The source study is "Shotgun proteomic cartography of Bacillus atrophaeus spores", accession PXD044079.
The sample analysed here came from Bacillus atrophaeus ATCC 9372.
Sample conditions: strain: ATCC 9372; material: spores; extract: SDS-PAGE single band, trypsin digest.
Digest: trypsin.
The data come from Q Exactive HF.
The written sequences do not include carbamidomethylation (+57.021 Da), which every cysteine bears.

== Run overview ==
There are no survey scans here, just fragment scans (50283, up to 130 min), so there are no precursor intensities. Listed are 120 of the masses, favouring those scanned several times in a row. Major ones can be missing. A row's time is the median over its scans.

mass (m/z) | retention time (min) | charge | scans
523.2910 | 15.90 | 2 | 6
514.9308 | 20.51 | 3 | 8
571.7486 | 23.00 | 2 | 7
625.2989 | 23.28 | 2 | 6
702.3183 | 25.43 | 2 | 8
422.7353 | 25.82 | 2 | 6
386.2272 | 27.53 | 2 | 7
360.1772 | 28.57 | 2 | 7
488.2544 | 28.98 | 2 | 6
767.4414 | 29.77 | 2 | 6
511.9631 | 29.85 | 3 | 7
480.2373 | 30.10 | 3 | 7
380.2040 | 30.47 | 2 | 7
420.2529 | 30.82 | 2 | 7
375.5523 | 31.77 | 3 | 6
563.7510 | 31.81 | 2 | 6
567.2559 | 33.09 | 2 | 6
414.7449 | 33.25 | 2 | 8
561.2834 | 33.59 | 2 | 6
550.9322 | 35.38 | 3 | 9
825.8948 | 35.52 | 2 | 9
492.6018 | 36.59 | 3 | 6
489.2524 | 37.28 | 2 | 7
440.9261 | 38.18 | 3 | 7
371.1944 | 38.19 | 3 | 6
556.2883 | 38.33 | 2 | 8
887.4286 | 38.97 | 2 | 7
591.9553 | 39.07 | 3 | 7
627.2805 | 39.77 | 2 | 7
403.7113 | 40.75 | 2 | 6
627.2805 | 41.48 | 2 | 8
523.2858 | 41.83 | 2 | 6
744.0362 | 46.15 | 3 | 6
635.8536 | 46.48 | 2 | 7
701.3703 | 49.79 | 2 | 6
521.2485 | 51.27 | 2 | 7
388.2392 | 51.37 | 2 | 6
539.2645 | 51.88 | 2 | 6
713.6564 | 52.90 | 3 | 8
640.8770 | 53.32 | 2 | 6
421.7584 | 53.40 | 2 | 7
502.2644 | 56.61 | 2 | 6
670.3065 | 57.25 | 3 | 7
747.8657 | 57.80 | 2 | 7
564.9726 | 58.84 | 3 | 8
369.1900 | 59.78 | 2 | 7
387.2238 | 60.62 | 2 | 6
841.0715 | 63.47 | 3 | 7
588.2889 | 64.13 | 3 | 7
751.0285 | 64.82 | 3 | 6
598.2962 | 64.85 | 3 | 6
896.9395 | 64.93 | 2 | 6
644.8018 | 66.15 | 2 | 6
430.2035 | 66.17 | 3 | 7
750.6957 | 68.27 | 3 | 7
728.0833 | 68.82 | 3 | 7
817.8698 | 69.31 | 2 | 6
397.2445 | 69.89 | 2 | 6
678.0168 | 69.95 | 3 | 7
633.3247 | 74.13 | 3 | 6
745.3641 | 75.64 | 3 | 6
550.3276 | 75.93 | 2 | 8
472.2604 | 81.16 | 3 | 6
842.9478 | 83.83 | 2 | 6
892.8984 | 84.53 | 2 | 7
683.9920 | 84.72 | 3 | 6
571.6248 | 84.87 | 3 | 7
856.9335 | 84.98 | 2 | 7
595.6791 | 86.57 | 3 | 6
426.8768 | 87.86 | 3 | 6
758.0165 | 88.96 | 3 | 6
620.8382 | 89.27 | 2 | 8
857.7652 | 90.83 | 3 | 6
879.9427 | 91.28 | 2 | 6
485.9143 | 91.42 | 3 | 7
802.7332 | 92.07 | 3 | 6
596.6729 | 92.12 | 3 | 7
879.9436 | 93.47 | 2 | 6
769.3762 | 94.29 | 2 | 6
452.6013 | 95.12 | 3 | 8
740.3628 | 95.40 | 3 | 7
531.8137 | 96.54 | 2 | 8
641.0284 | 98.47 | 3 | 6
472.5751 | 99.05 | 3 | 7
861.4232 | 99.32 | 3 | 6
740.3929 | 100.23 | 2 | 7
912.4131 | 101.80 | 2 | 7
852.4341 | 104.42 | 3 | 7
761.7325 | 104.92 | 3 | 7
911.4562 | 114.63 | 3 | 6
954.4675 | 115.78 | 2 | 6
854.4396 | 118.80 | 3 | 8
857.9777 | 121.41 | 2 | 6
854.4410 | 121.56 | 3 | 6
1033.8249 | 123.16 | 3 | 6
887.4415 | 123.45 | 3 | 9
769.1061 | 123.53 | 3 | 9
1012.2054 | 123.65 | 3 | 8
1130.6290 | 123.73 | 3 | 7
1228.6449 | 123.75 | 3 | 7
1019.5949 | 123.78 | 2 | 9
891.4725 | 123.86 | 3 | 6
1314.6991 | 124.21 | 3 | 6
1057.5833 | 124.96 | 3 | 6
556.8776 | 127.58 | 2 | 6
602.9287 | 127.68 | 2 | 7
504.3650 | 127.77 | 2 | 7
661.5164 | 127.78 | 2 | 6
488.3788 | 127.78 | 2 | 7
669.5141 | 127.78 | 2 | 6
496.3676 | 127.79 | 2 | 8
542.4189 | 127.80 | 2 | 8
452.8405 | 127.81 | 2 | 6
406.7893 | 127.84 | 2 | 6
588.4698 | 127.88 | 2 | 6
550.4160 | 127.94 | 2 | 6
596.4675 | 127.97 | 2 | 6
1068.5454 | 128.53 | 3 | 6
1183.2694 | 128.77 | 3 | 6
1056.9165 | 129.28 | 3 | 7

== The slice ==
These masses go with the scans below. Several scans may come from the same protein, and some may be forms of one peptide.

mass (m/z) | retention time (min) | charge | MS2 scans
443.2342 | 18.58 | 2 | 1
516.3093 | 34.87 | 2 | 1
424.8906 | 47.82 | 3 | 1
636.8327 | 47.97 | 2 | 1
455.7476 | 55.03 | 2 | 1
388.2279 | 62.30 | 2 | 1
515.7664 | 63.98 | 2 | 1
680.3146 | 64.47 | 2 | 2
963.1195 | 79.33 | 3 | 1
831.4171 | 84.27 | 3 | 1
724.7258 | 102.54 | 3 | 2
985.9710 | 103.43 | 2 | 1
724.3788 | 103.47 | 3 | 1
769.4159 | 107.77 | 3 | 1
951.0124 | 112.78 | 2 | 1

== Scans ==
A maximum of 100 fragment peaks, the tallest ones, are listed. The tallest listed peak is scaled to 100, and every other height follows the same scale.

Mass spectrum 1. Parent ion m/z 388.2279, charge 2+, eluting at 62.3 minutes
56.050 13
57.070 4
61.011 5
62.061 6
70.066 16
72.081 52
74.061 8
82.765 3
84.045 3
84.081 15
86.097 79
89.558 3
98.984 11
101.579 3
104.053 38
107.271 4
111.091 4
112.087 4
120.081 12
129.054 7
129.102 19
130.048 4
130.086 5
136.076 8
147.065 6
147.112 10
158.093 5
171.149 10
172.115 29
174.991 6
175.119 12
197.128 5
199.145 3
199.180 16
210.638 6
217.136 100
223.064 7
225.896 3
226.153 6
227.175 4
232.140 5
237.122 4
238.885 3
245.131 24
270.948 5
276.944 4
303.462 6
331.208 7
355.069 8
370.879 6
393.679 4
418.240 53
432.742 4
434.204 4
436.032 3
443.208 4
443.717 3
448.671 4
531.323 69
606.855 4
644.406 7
Fragment matches: 175.119 [y1], 232.140 [y2], 331.208 [y3], 418.240 [y4], 531.323 [y5], 644.406 [y6], 245.131 [b2], 158.093 [y1-17], 217.136 [a2], 199.180 [internal-LI-28], 227.175 [internal-LI], 72.081 [Imm-V], 86.097 [Imm-L/I], 104.053 [Imm-M], 112.087 [Imm-R-17]
Ranking:
1. MLISVGR: 99%
Protein: Dihydrolipoyl dehydrogenase (BATR1942_10335, A0ABN3ZAN1)

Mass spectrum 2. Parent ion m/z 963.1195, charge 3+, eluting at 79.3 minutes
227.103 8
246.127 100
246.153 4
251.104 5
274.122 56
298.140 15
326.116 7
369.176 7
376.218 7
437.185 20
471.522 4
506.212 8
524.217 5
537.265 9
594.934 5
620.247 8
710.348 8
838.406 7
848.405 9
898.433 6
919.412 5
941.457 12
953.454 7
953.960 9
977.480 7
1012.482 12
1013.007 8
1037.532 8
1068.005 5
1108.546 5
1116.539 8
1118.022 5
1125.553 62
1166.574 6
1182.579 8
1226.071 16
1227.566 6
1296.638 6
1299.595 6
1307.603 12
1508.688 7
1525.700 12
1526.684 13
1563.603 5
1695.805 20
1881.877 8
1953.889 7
Fragment matches: 376.218 [y3], 710.348 [y6], 838.406 [y7], 1037.532 [y9], 1166.574 [y10], 1525.700 [y13], 1695.805 [y15], 848.405 [y15(2+)], 1881.877 [y17], 941.457 [y17(2+)], 1012.482 [y19(2+)], 1125.553 [y21(2+)], 1182.579 [y22(2+)], 1226.071 [y23(2+)], 1307.603 [y24(2+)], 274.122 [b2], 437.185 [b3], 524.217 [b4], 1508.688 [y13-17], 1068.005 [y20-18(2+)], 1116.539 [y21-18(2+)], 506.212 [b4-18], 620.247 [b5-18], 246.127 [a2], 227.103 [internal-PE], 251.104 [internal-YS], 298.140 [internal-PEA], 369.176 [internal-PEAA]
Ranking:
1. CIYSNPEAASVGLTEEEAKQNGYQTK: 99%
Protein: Dihydrolipoyl dehydrogenase (BATR1942_10335, A0ABN3ZAN1)

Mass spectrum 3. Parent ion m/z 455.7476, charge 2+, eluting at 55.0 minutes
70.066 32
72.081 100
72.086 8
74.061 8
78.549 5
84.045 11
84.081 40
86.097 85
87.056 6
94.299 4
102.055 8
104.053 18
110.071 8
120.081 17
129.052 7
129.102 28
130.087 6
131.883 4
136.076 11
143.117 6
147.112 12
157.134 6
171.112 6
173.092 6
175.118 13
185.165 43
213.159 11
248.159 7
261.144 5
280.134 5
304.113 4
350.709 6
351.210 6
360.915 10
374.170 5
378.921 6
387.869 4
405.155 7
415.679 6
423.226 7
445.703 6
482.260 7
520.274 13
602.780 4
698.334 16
Fragment matches: 147.112 [y1], 248.159 [y2], 482.260 [y4], 698.334 [y6], 213.159 [b2], 129.102 [y1-18], 130.087 [y1-17], 185.165 [a2], 304.113 [internal-TDS], 72.081 [Imm-V], 74.061 [Imm-T], 84.081 [Imm-K-17], 86.097 [Imm-L/I], 120.081 [Imm-F]
Ranking:
1. VLTDSFTK: 95%
Protein: Dihydrolipoyl dehydrogenase (BATR1942_10335, A0ABN3ZAN1)

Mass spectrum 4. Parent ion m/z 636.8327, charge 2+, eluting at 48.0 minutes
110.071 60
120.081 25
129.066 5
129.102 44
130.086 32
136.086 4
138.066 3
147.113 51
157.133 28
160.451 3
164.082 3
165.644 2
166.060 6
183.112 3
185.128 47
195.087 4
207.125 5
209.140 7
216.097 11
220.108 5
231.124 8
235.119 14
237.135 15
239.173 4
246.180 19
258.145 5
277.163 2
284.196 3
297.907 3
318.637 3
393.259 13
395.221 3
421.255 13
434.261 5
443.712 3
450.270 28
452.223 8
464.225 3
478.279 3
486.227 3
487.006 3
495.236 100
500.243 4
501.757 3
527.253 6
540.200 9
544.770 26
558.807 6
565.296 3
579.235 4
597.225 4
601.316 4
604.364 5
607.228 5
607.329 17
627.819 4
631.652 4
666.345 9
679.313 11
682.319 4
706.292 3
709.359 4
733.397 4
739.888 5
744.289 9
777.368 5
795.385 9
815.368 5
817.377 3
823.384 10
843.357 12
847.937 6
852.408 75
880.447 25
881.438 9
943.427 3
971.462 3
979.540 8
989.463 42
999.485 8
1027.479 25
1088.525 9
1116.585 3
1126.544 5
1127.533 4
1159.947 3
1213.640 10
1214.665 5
Fragment matches: 147.113 [y1], 246.180 [y2], 450.270 [y4], 565.296 [y5], 666.345 [y6], 795.385 [y7], 852.408 [y8], 989.463 [y9], 495.236 [y9(2+)], 1088.525 [y10], 544.770 [y10(2+)], 601.316 [y11(2+)], 185.128 [b2], 284.196 [b3], 421.255 [b4], 478.279 [b5], 823.384 [b8], 1027.479 [b10], 1126.544 [b11], 129.102 [y1-18], 130.086 [y1-17], 777.368 [y7-18], 971.462 [y9-18], 486.227 [y9-18(2+)], 157.133 [a2], 393.259 [a4], 999.485 [a10], 627.819 [prec-18(2+)], 195.087 [internal-HG], 209.140 [internal-VH-28], 237.135 [internal-VH], 110.071 [Imm-H], 120.081 [Imm-F]
Ranking:
1. ALVHGETDGFVK: 99%
Protein: Dihydrolipoyl dehydrogenase (BATR1942_10335, A0ABN3ZAN1)

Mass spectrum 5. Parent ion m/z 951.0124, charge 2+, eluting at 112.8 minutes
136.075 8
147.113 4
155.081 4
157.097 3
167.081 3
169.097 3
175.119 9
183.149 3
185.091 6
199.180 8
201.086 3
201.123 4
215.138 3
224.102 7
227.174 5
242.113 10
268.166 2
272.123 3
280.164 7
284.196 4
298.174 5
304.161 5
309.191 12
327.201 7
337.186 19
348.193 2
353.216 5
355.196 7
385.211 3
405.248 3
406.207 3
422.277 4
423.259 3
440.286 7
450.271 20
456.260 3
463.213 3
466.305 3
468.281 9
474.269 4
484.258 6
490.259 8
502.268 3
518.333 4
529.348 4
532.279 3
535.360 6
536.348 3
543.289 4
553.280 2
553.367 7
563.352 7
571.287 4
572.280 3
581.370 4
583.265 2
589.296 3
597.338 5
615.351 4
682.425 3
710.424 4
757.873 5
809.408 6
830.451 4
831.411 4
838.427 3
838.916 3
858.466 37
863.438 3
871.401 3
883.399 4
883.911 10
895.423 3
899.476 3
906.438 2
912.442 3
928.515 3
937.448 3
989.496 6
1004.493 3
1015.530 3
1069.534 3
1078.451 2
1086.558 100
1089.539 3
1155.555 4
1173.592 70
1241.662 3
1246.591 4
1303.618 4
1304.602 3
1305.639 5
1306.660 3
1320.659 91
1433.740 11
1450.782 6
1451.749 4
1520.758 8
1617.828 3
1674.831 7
Fragment matches: 175.119 [y1], 304.161 [y2], 490.259 [y4], 858.466 [y8], 989.496 [y9], 1086.558 [y10], 1173.592 [y11], 1320.659 [y12], 1433.740 [y13], 1520.758 [y14], 1617.828 [y15], 809.408 [y15(2+)], 1674.831 [y16], 227.174 [b2], 284.196 [b3], 468.281 [b5], 581.370 [b6], 1069.534 [y10-17], 1303.618 [y12-17], 450.271 [b5-18], 563.352 [b6-18], 710.424 [b7-18], 199.180 [a2], 440.286 [a5], 553.367 [a6], 155.081 [internal-GP], 157.097 [internal-PS-28], 167.081 [internal-PS-18], 185.091 [internal-PS], 201.123 [internal-SI], 215.138 [internal-TI], 224.102 [internal-GPS-18], 242.113 [internal-GPS], 268.166 [internal-LGP], 280.164 [internal-PSI-18], 298.174 [internal-PSI], 348.193 [internal-SIF], 355.196 [internal-LGPS], 532.279 [internal-PSIFS]
Ranking:
1. ILGPSIFSPMPGTISVER: 99%
Protein: Dihydrolipoyl dehydrogenase (BATR1942_10335, A0ABN3ZAN1)

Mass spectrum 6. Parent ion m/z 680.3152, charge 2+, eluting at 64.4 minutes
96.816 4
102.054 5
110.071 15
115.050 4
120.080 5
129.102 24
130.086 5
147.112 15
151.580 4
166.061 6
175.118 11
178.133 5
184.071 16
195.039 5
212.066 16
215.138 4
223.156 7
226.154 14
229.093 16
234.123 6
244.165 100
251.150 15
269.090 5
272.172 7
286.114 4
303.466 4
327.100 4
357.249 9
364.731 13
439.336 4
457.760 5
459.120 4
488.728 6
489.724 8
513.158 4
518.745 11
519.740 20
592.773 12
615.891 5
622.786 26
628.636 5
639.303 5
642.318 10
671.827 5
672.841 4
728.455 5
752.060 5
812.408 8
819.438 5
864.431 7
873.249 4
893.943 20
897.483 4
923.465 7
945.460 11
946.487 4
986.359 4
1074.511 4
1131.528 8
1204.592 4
Fragment matches: 147.112 [y1], 244.165 [y2], 357.249 [y3], 945.460 [y8], 1074.511 [y9], 1131.528 [y10], 229.093 [b2], 286.114 [b3], 129.102 [y1-18], 130.086 [y1-17], 226.154 [y2-18], 212.066 [b2-17], 269.090 [b3-17], 513.158 [b5-17], 986.359 [b9-17], 102.054 [Imm-E]
Ranking:
1. NNGEDNDMLIPK: 99%
Protein: Dihydrolipoyl dehydrogenase (BATR1942_10335, A0ABN3ZAN1)

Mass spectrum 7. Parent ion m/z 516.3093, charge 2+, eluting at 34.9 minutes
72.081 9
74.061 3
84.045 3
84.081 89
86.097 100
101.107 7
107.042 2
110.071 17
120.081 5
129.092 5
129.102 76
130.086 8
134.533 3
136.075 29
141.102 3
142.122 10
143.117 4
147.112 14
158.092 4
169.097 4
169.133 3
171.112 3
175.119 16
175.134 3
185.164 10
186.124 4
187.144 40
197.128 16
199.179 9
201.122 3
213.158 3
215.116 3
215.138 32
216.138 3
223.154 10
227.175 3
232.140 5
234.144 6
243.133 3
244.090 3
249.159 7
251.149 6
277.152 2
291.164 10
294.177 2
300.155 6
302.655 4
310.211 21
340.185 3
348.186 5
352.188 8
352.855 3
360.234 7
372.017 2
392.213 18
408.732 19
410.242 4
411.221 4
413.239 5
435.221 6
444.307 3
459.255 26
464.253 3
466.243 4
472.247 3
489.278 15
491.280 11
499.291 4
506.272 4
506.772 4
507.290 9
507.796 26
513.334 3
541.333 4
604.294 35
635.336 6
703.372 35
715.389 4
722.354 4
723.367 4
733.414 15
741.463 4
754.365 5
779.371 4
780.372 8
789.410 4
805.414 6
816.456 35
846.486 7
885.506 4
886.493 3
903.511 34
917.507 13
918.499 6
Fragment matches: 147.112 [y1], 234.144 [y2], 291.164 [y3], 392.213 [y4], 491.280 [y5], 733.414 [y7], 846.486 [y8], 903.511 [y9], 186.124 [b2], 541.333 [b5], 741.463 [b7], 885.506 [b9], 129.102 [y1-18], 130.086 [y1-17], 216.138 [y2-18], 294.177 [y6-17(2+)], 715.389 [y7-18], 886.493 [y9-17], 169.097 [b2-17], 410.242 [b4-18], 411.221 [b4-17], 101.107 [a1], 513.334 [a5], 507.796 [prec-17(2+)], 300.155 [internal-GIE], 413.239 [internal-GIEI], 72.081 [Imm-V], 74.061 [Imm-T], 84.045 [Imm-E-18], 84.081 [Imm-K-17], 86.097 [Imm-L/I]
Ranking:
1. KGIEIVTGSK: 99%
Protein: Dihydrolipoyl dehydrogenase (BATR1942_10335, A0ABN3ZAN1)
Likely also present: ITLVDEKGR/2 at m/z 515.80, with 175.119 [y1], 215.138 [b2], 232.140 [y2], 360.234 [y3], 489.278 [y4], 703.372 [y6], 816.456 [y7], 917.507 [y8]

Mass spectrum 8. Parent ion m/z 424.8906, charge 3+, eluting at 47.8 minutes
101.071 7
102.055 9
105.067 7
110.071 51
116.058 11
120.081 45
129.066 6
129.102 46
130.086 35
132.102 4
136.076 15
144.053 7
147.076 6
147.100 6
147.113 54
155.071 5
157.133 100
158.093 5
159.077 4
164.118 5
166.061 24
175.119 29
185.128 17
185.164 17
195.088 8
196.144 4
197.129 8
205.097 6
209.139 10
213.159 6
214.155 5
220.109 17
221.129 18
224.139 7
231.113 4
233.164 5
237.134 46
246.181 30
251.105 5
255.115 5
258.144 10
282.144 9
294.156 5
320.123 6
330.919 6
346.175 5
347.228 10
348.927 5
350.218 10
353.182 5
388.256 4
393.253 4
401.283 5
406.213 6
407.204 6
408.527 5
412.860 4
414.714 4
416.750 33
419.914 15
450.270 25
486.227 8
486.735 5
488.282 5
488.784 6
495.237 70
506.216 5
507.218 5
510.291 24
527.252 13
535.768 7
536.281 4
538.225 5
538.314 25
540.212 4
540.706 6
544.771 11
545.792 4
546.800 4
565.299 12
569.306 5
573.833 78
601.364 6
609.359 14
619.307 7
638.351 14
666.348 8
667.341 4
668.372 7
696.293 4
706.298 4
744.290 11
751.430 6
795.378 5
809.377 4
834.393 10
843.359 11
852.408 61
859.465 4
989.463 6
Same neutral mass as scan 4, in a different charge state and at about the same time. Shared peaks include that scan's y4, y5, y6, y7, y8, y9, y9(2+) and y10(2+).
Fragment matches: 147.113 [y1], 246.181 [y2], 393.253 [y3], 197.129 [y3(2+)], 450.270 [y4], 565.299 [y5], 666.348 [y6], 795.378 [y7], 852.408 [y8], 989.463 [y9], 495.237 [y9(2+)], 544.771 [y10(2+)], 185.128 [b2], 129.102 [y1-18], 130.086 [y1-17], 834.393 [y8-18], 486.227 [y9-18(2+)], 535.768 [y10-18(2+)], 157.133 [a2], 185.164 [internal-LV-28], 195.088 [internal-HG], 205.097 [internal-GF], 209.139 [internal-VH-28], 213.159 [internal-LV], 237.134 [internal-VH], 294.156 [internal-VHG], 320.123 [internal-DGF], 350.218 [internal-LVH], 102.055 [Imm-E], 110.071 [Imm-H], 120.081 [Imm-F]
Ranking:
1. ALVHGETDGFVK: 99%
Protein: Dihydrolipoyl dehydrogenase (BATR1942_10335, A0ABN3ZAN1)

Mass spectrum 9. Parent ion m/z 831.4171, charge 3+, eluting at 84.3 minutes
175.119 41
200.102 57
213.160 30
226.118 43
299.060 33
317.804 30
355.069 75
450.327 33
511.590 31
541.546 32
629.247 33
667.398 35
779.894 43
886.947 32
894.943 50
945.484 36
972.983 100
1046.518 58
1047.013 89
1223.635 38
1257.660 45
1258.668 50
Fragment matches: 175.119 [y1], 667.398 [y5], 1257.660 [y10], 779.894 [y13(2+)], 894.943 [y15(2+)], 972.983 [y17(2+)], 1046.518 [y18(2+)], 1047.013 [y18(2+) 13C], 1258.668 [y10 13C]
Ranking:
1. EAAQFGVETSDVSLNFEKVQHR selected as M+1: 90%
Protein: Dihydrolipoyl dehydrogenase (BATR1942_10335, A0ABN3ZAN1)

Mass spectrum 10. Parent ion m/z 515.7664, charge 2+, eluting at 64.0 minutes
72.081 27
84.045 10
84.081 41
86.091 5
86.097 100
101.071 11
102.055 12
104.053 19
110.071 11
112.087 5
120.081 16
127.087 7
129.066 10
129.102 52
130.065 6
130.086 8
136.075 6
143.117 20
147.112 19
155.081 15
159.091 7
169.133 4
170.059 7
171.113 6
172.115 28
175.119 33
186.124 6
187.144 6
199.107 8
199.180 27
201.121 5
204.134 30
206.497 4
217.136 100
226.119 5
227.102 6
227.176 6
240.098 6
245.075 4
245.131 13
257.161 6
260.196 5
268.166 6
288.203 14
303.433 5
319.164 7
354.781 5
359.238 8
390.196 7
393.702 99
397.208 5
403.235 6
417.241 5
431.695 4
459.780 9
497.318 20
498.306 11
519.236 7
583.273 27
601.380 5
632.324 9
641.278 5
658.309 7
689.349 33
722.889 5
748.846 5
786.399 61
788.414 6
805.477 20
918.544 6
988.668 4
Fragment matches: 147.112 [y1], 204.134 [y2], 319.164 [y3], 390.196 [y4], 519.236 [y5], 632.324 [y6], 689.349 [y7], 786.399 [y8], 393.702 [y8(2+)], 245.131 [b2], 129.102 [y1-18], 130.086 [y1-17], 186.124 [y2-18], 217.136 [a2], 127.087 [internal-PG-28], 143.117 [internal-GL-28], 155.081 [internal-PG], 171.113 [internal-GL], 268.166 [internal-LPG], 397.208 [internal-PGLE], 583.273 [internal-PGLEAD], 84.045 [Imm-E-18], 84.081 [Imm-K-17], 86.097 [Imm-L/I], 102.055 [Imm-E], 104.053 [Imm-M]
Ranking:
1. MLPGLEADGK: 99%
Protein: Dihydrolipoyl dehydrogenase (BATR1942_10335, A0ABN3ZAN1)

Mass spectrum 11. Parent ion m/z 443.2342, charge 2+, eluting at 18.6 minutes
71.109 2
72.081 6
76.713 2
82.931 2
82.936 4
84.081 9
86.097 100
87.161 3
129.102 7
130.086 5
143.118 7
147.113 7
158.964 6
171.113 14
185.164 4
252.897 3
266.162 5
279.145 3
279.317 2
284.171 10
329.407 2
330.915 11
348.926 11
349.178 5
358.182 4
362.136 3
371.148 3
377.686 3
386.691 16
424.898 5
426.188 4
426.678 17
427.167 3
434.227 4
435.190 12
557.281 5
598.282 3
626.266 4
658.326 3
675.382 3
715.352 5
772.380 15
Fragment matches: 147.113 [y1], 284.171 [y2], 557.281 [y4], 279.145 [y4(2+)], 658.326 [y5], 715.352 [y6], 358.182 [y6(2+)], 772.380 [y7], 386.691 [y7(2+)], 171.113 [b2], 129.102 [y1-18], 130.086 [y1-17], 266.162 [y2-18], 349.178 [y6-18(2+)], 377.686 [y7-18(2+)], 143.118 [a2], 434.227 [prec-18(2+)], 84.081 [Imm-K-17], 86.097 [Imm-L/I]
Ranking:
1. LGGTCLHK: 99%
Protein: Dihydrolipoyl dehydrogenase (BATR1942_10335, A0ABN3ZAN1)

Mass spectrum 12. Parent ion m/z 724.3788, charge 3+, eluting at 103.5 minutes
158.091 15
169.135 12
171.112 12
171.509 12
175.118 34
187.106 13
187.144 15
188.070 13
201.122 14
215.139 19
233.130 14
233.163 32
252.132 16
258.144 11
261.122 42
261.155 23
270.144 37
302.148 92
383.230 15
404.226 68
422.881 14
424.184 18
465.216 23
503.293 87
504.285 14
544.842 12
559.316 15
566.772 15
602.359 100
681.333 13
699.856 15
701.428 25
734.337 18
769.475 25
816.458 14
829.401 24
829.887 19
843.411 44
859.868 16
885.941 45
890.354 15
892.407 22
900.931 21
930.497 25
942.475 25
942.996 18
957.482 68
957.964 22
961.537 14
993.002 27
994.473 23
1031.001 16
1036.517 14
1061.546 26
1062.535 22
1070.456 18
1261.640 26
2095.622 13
Fragment matches: 175.118 [y1], 404.226 [y4], 503.293 [y5], 602.359 [y6], 701.428 [y7], 816.458 [y8], 930.497 [y9], 1061.546 [y10], 1261.640 [y12], 699.856 [y13(2+)], 829.401 [y16(2+)], 885.941 [y17(2+)], 942.475 [y18(2+)], 993.002 [y19(2+)], 1036.517 [y20(2+)], 187.106 [b2], 158.091 [y1-17], 270.144 [b3-18], 383.230 [b4-18], 187.144 [internal-TI-28], 201.122 [internal-SL], 215.139 [internal-TI], 258.144 [internal-VGT]
Ranking:
1. VSTILDGSHSLMNDVVVGTAR: 99%
Protein: HTH cro/C1-type domain-containing protein (BATR1942_09640, A0ABM5LYC3)

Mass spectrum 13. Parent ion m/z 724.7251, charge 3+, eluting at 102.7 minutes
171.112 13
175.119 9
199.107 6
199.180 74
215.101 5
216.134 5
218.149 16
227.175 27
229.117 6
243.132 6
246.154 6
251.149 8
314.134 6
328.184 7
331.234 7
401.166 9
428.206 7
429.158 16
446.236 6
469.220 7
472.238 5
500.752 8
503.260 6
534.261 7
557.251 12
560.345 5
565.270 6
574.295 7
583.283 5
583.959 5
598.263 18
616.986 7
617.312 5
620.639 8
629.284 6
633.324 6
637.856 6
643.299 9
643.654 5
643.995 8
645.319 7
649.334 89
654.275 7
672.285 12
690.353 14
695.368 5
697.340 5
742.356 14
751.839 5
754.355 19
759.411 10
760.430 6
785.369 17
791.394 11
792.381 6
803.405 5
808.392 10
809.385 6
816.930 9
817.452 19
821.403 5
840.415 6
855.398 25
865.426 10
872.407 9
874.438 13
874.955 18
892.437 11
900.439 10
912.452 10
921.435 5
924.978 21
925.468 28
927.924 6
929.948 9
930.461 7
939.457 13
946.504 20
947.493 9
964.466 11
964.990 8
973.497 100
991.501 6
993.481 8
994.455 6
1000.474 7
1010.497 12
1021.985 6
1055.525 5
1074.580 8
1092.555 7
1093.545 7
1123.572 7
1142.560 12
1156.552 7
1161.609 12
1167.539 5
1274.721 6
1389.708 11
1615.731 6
Fragment matches: 218.149 [y2], 331.234 [y3], 817.452 [y7], 946.504 [y8], 1074.580 [y9], 1161.609 [y10], 1274.721 [y11], 637.856 [y11(2+)], 1389.708 [y12], 695.368 [y12(2+)], 759.411 [y13(2+)], 816.930 [y14(2+)], 874.438 [y15(2+)], 924.978 [y16(2+)], 973.497 [y17(2+)], 649.334 [y17(3+)], 227.175 [b2], 865.426 [y15-18(2+)], 964.990 [y17-17(2+)], 912.452 [b16-18(2+)], 199.180 [a2], 314.134 [internal-PTD], 429.158 [internal-PTDD], 472.238 [internal-DKDI], 557.251 [internal-PTDDK]
Ranking:
1. ILPTDDKDISKEMQNLLAK: 99%
Protein: Dihydrolipoyl dehydrogenase (BATR1942_10335, A0ABN3ZAN1)

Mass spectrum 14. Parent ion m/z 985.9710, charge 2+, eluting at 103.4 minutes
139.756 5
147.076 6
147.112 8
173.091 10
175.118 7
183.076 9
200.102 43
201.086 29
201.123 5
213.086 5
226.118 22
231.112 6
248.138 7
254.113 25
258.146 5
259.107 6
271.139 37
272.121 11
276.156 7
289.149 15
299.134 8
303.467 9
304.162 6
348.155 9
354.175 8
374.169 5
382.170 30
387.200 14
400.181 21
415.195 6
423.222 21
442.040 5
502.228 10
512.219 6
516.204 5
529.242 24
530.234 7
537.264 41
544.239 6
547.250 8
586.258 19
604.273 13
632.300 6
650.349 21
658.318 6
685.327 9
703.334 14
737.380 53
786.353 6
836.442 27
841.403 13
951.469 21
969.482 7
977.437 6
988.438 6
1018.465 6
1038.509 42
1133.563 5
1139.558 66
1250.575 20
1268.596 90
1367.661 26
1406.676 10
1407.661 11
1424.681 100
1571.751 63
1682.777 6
Fragment matches: 147.112 [y1], 276.156 [y2], 423.222 [y3], 537.264 [y4], 650.349 [y5], 737.380 [y6], 836.442 [y7], 951.469 [y8], 1038.509 [y9], 1139.558 [y10], 1268.596 [y11], 1367.661 [y12], 1424.681 [y13], 1571.751 [y14], 201.086 [b2], 272.121 [b3], 400.181 [b4], 547.250 [b5], 604.273 [b6], 703.334 [b7], 258.146 [y2-18], 1250.575 [y11-18], 1406.676 [y13-18], 1407.661 [y13-17], 1682.777 [y15-17], 841.403 [y15-18(2+)], 183.076 [b2-18], 254.113 [b3-18], 382.170 [b4-18], 529.242 [b5-18], 586.258 [b6-18], 685.327 [b7-18], 173.091 [a2], 200.102 [internal-AQ], 201.123 [internal-SL], 271.139 [internal-AAQ], 304.162 [internal-FGV]
Ranking:
1. EAAQFGVETSDVSLNFEK: 99%
Protein: Dihydrolipoyl dehydrogenase (BATR1942_10335, A0ABN3ZAN1)

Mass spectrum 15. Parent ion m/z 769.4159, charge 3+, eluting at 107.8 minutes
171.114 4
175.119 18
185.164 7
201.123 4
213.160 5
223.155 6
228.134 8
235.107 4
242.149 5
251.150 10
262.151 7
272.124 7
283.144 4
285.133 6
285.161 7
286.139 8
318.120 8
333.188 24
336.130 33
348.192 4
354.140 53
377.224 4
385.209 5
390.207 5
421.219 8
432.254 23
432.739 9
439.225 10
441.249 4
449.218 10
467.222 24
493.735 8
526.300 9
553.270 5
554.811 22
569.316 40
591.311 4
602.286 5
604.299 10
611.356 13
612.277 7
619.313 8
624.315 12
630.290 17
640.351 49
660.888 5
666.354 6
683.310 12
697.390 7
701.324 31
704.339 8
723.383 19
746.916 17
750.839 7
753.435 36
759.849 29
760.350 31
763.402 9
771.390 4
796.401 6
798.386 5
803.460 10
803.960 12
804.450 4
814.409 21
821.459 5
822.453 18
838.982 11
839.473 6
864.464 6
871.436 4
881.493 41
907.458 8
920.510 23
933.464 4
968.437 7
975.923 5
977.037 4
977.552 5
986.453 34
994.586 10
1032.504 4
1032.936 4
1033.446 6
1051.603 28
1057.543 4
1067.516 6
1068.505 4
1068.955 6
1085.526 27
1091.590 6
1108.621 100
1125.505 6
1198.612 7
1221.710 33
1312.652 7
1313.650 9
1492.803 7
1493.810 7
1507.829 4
Fragment matches: 175.119 [y1], 262.151 [y2], 333.188 [y3], 432.254 [y4], 569.316 [y5], 285.161 [y5(2+)], 640.351 [y6], 753.435 [y7], 377.224 [y7(2+)], 881.493 [y8], 441.249 [y8(2+)], 994.586 [y9], 1051.603 [y10], 526.300 [y10(2+)], 1108.621 [y11], 554.811 [y11(2+)], 1221.710 [y12], 611.356 [y12(2+)], 660.888 [y13(2+)], 1492.803 [y15], 746.916 [y15(2+)], 803.460 [y16(2+)], 838.982 [y17(2+)], 920.510 [y18(2+)], 977.037 [y19(2+)], 697.390 [y20(3+)], 354.140 [b3], 467.222 [b4], 630.290 [b5], 701.324 [b6], 814.409 [b7], 871.436 [b8], 986.453 [b9], 493.735 [b9(2+)], 1085.526 [b10], 1198.612 [b11], 1312.652 [b13], 864.464 [y8-17], 432.739 [y8-17(2+)], 977.552 [y9-17], 1091.590 [y11-17], 336.130 [b3-18], 449.218 [b4-18], 612.277 [b5-18], 683.310 [b6-18], 796.401 [b7-18], 968.437 [b9-18], 1067.516 [b10-18], 619.313 [b12-18(2+)], 1057.543 [b21-18(2+)], 763.402 [prec-18(3+)], 171.114 [internal-IG], 185.164 [internal-VI-28], 213.160 [internal-VI], 223.155 [internal-HI-28], 228.134 [internal-IGG], 235.107 [internal-YA], 242.149 [internal-LQ], 251.150 [internal-HI], 272.124 [internal-GDV], 286.139 [internal-IGD], 348.192 [internal-IYA], 385.209 [internal-IGDV], 803.960 [y16(2+) 13C], 1313.650 [b13 13C], 1493.810 [y15 13C]
Ranking:
1. ESHIYAIGDVIGGLQLAHVASR: 99%
Protein: Dihydrolipoyl dehydrogenase (BATR1942_10335, A0ABN3ZAN1)

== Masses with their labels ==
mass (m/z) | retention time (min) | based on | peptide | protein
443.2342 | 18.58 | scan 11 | LGGTCLHK | Dihydrolipoyl dehydrogenase (A0ABN3ZAN1)
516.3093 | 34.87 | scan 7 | KGIEIVTGSK | Dihydrolipoyl dehydrogenase (A0ABN3ZAN1)
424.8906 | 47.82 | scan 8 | ALVHGETDGFVK | Dihydrolipoyl dehydrogenase (A0ABN3ZAN1)
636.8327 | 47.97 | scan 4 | ALVHGETDGFVK | Dihydrolipoyl dehydrogenase (A0ABN3ZAN1)
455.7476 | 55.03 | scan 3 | VLTDSFTK | Dihydrolipoyl dehydrogenase (A0ABN3ZAN1)
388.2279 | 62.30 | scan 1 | MLISVGR | Dihydrolipoyl dehydrogenase (A0ABN3ZAN1)
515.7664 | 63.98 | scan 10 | MLPGLEADGK | Dihydrolipoyl dehydrogenase (A0ABN3ZAN1)
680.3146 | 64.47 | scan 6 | NNGEDNDMLIPK | Dihydrolipoyl dehydrogenase (A0ABN3ZAN1)
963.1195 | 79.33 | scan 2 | CIYSNPEAASVGLTEEEAKQNGYQTK | Dihydrolipoyl dehydrogenase (A0ABN3ZAN1)
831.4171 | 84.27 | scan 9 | EAAQFGVETSDVSLNFEKVQHR selected as M+1 | Dihydrolipoyl dehydrogenase (A0ABN3ZAN1)
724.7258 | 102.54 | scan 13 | ILPTDDKDISKEMQNLLAK | Dihydrolipoyl dehydrogenase (A0ABN3ZAN1)
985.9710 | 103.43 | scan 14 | EAAQFGVETSDVSLNFEK | Dihydrolipoyl dehydrogenase (A0ABN3ZAN1)
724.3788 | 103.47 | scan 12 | VSTILDGSHSLMNDVVVGTAR | HTH cro/C1-type domain-containing protein (A0ABM5LYC3)
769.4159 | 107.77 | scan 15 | ESHIYAIGDVIGGLQLAHVASR | Dihydrolipoyl dehydrogenase (A0ABN3ZAN1)
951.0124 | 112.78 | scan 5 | ILGPSIFSPMPGTISVER | Dihydrolipoyl dehydrogenase (A0ABN3ZAN1)

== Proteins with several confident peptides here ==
- Scans 1, 2, 3, 4, 5, 6, 7, 8, 9, 10, 11, 13, 14 and 15: 13 peptides of Dihydrolipoyl dehydrogenase (BATR1942_10335, A0ABN3ZAN1). These scans cover residues 38-45, 65-86, 116-145, 157-166, 216-252, 274-280, 311-332, 357-382 and 394-405 of its 473 residues.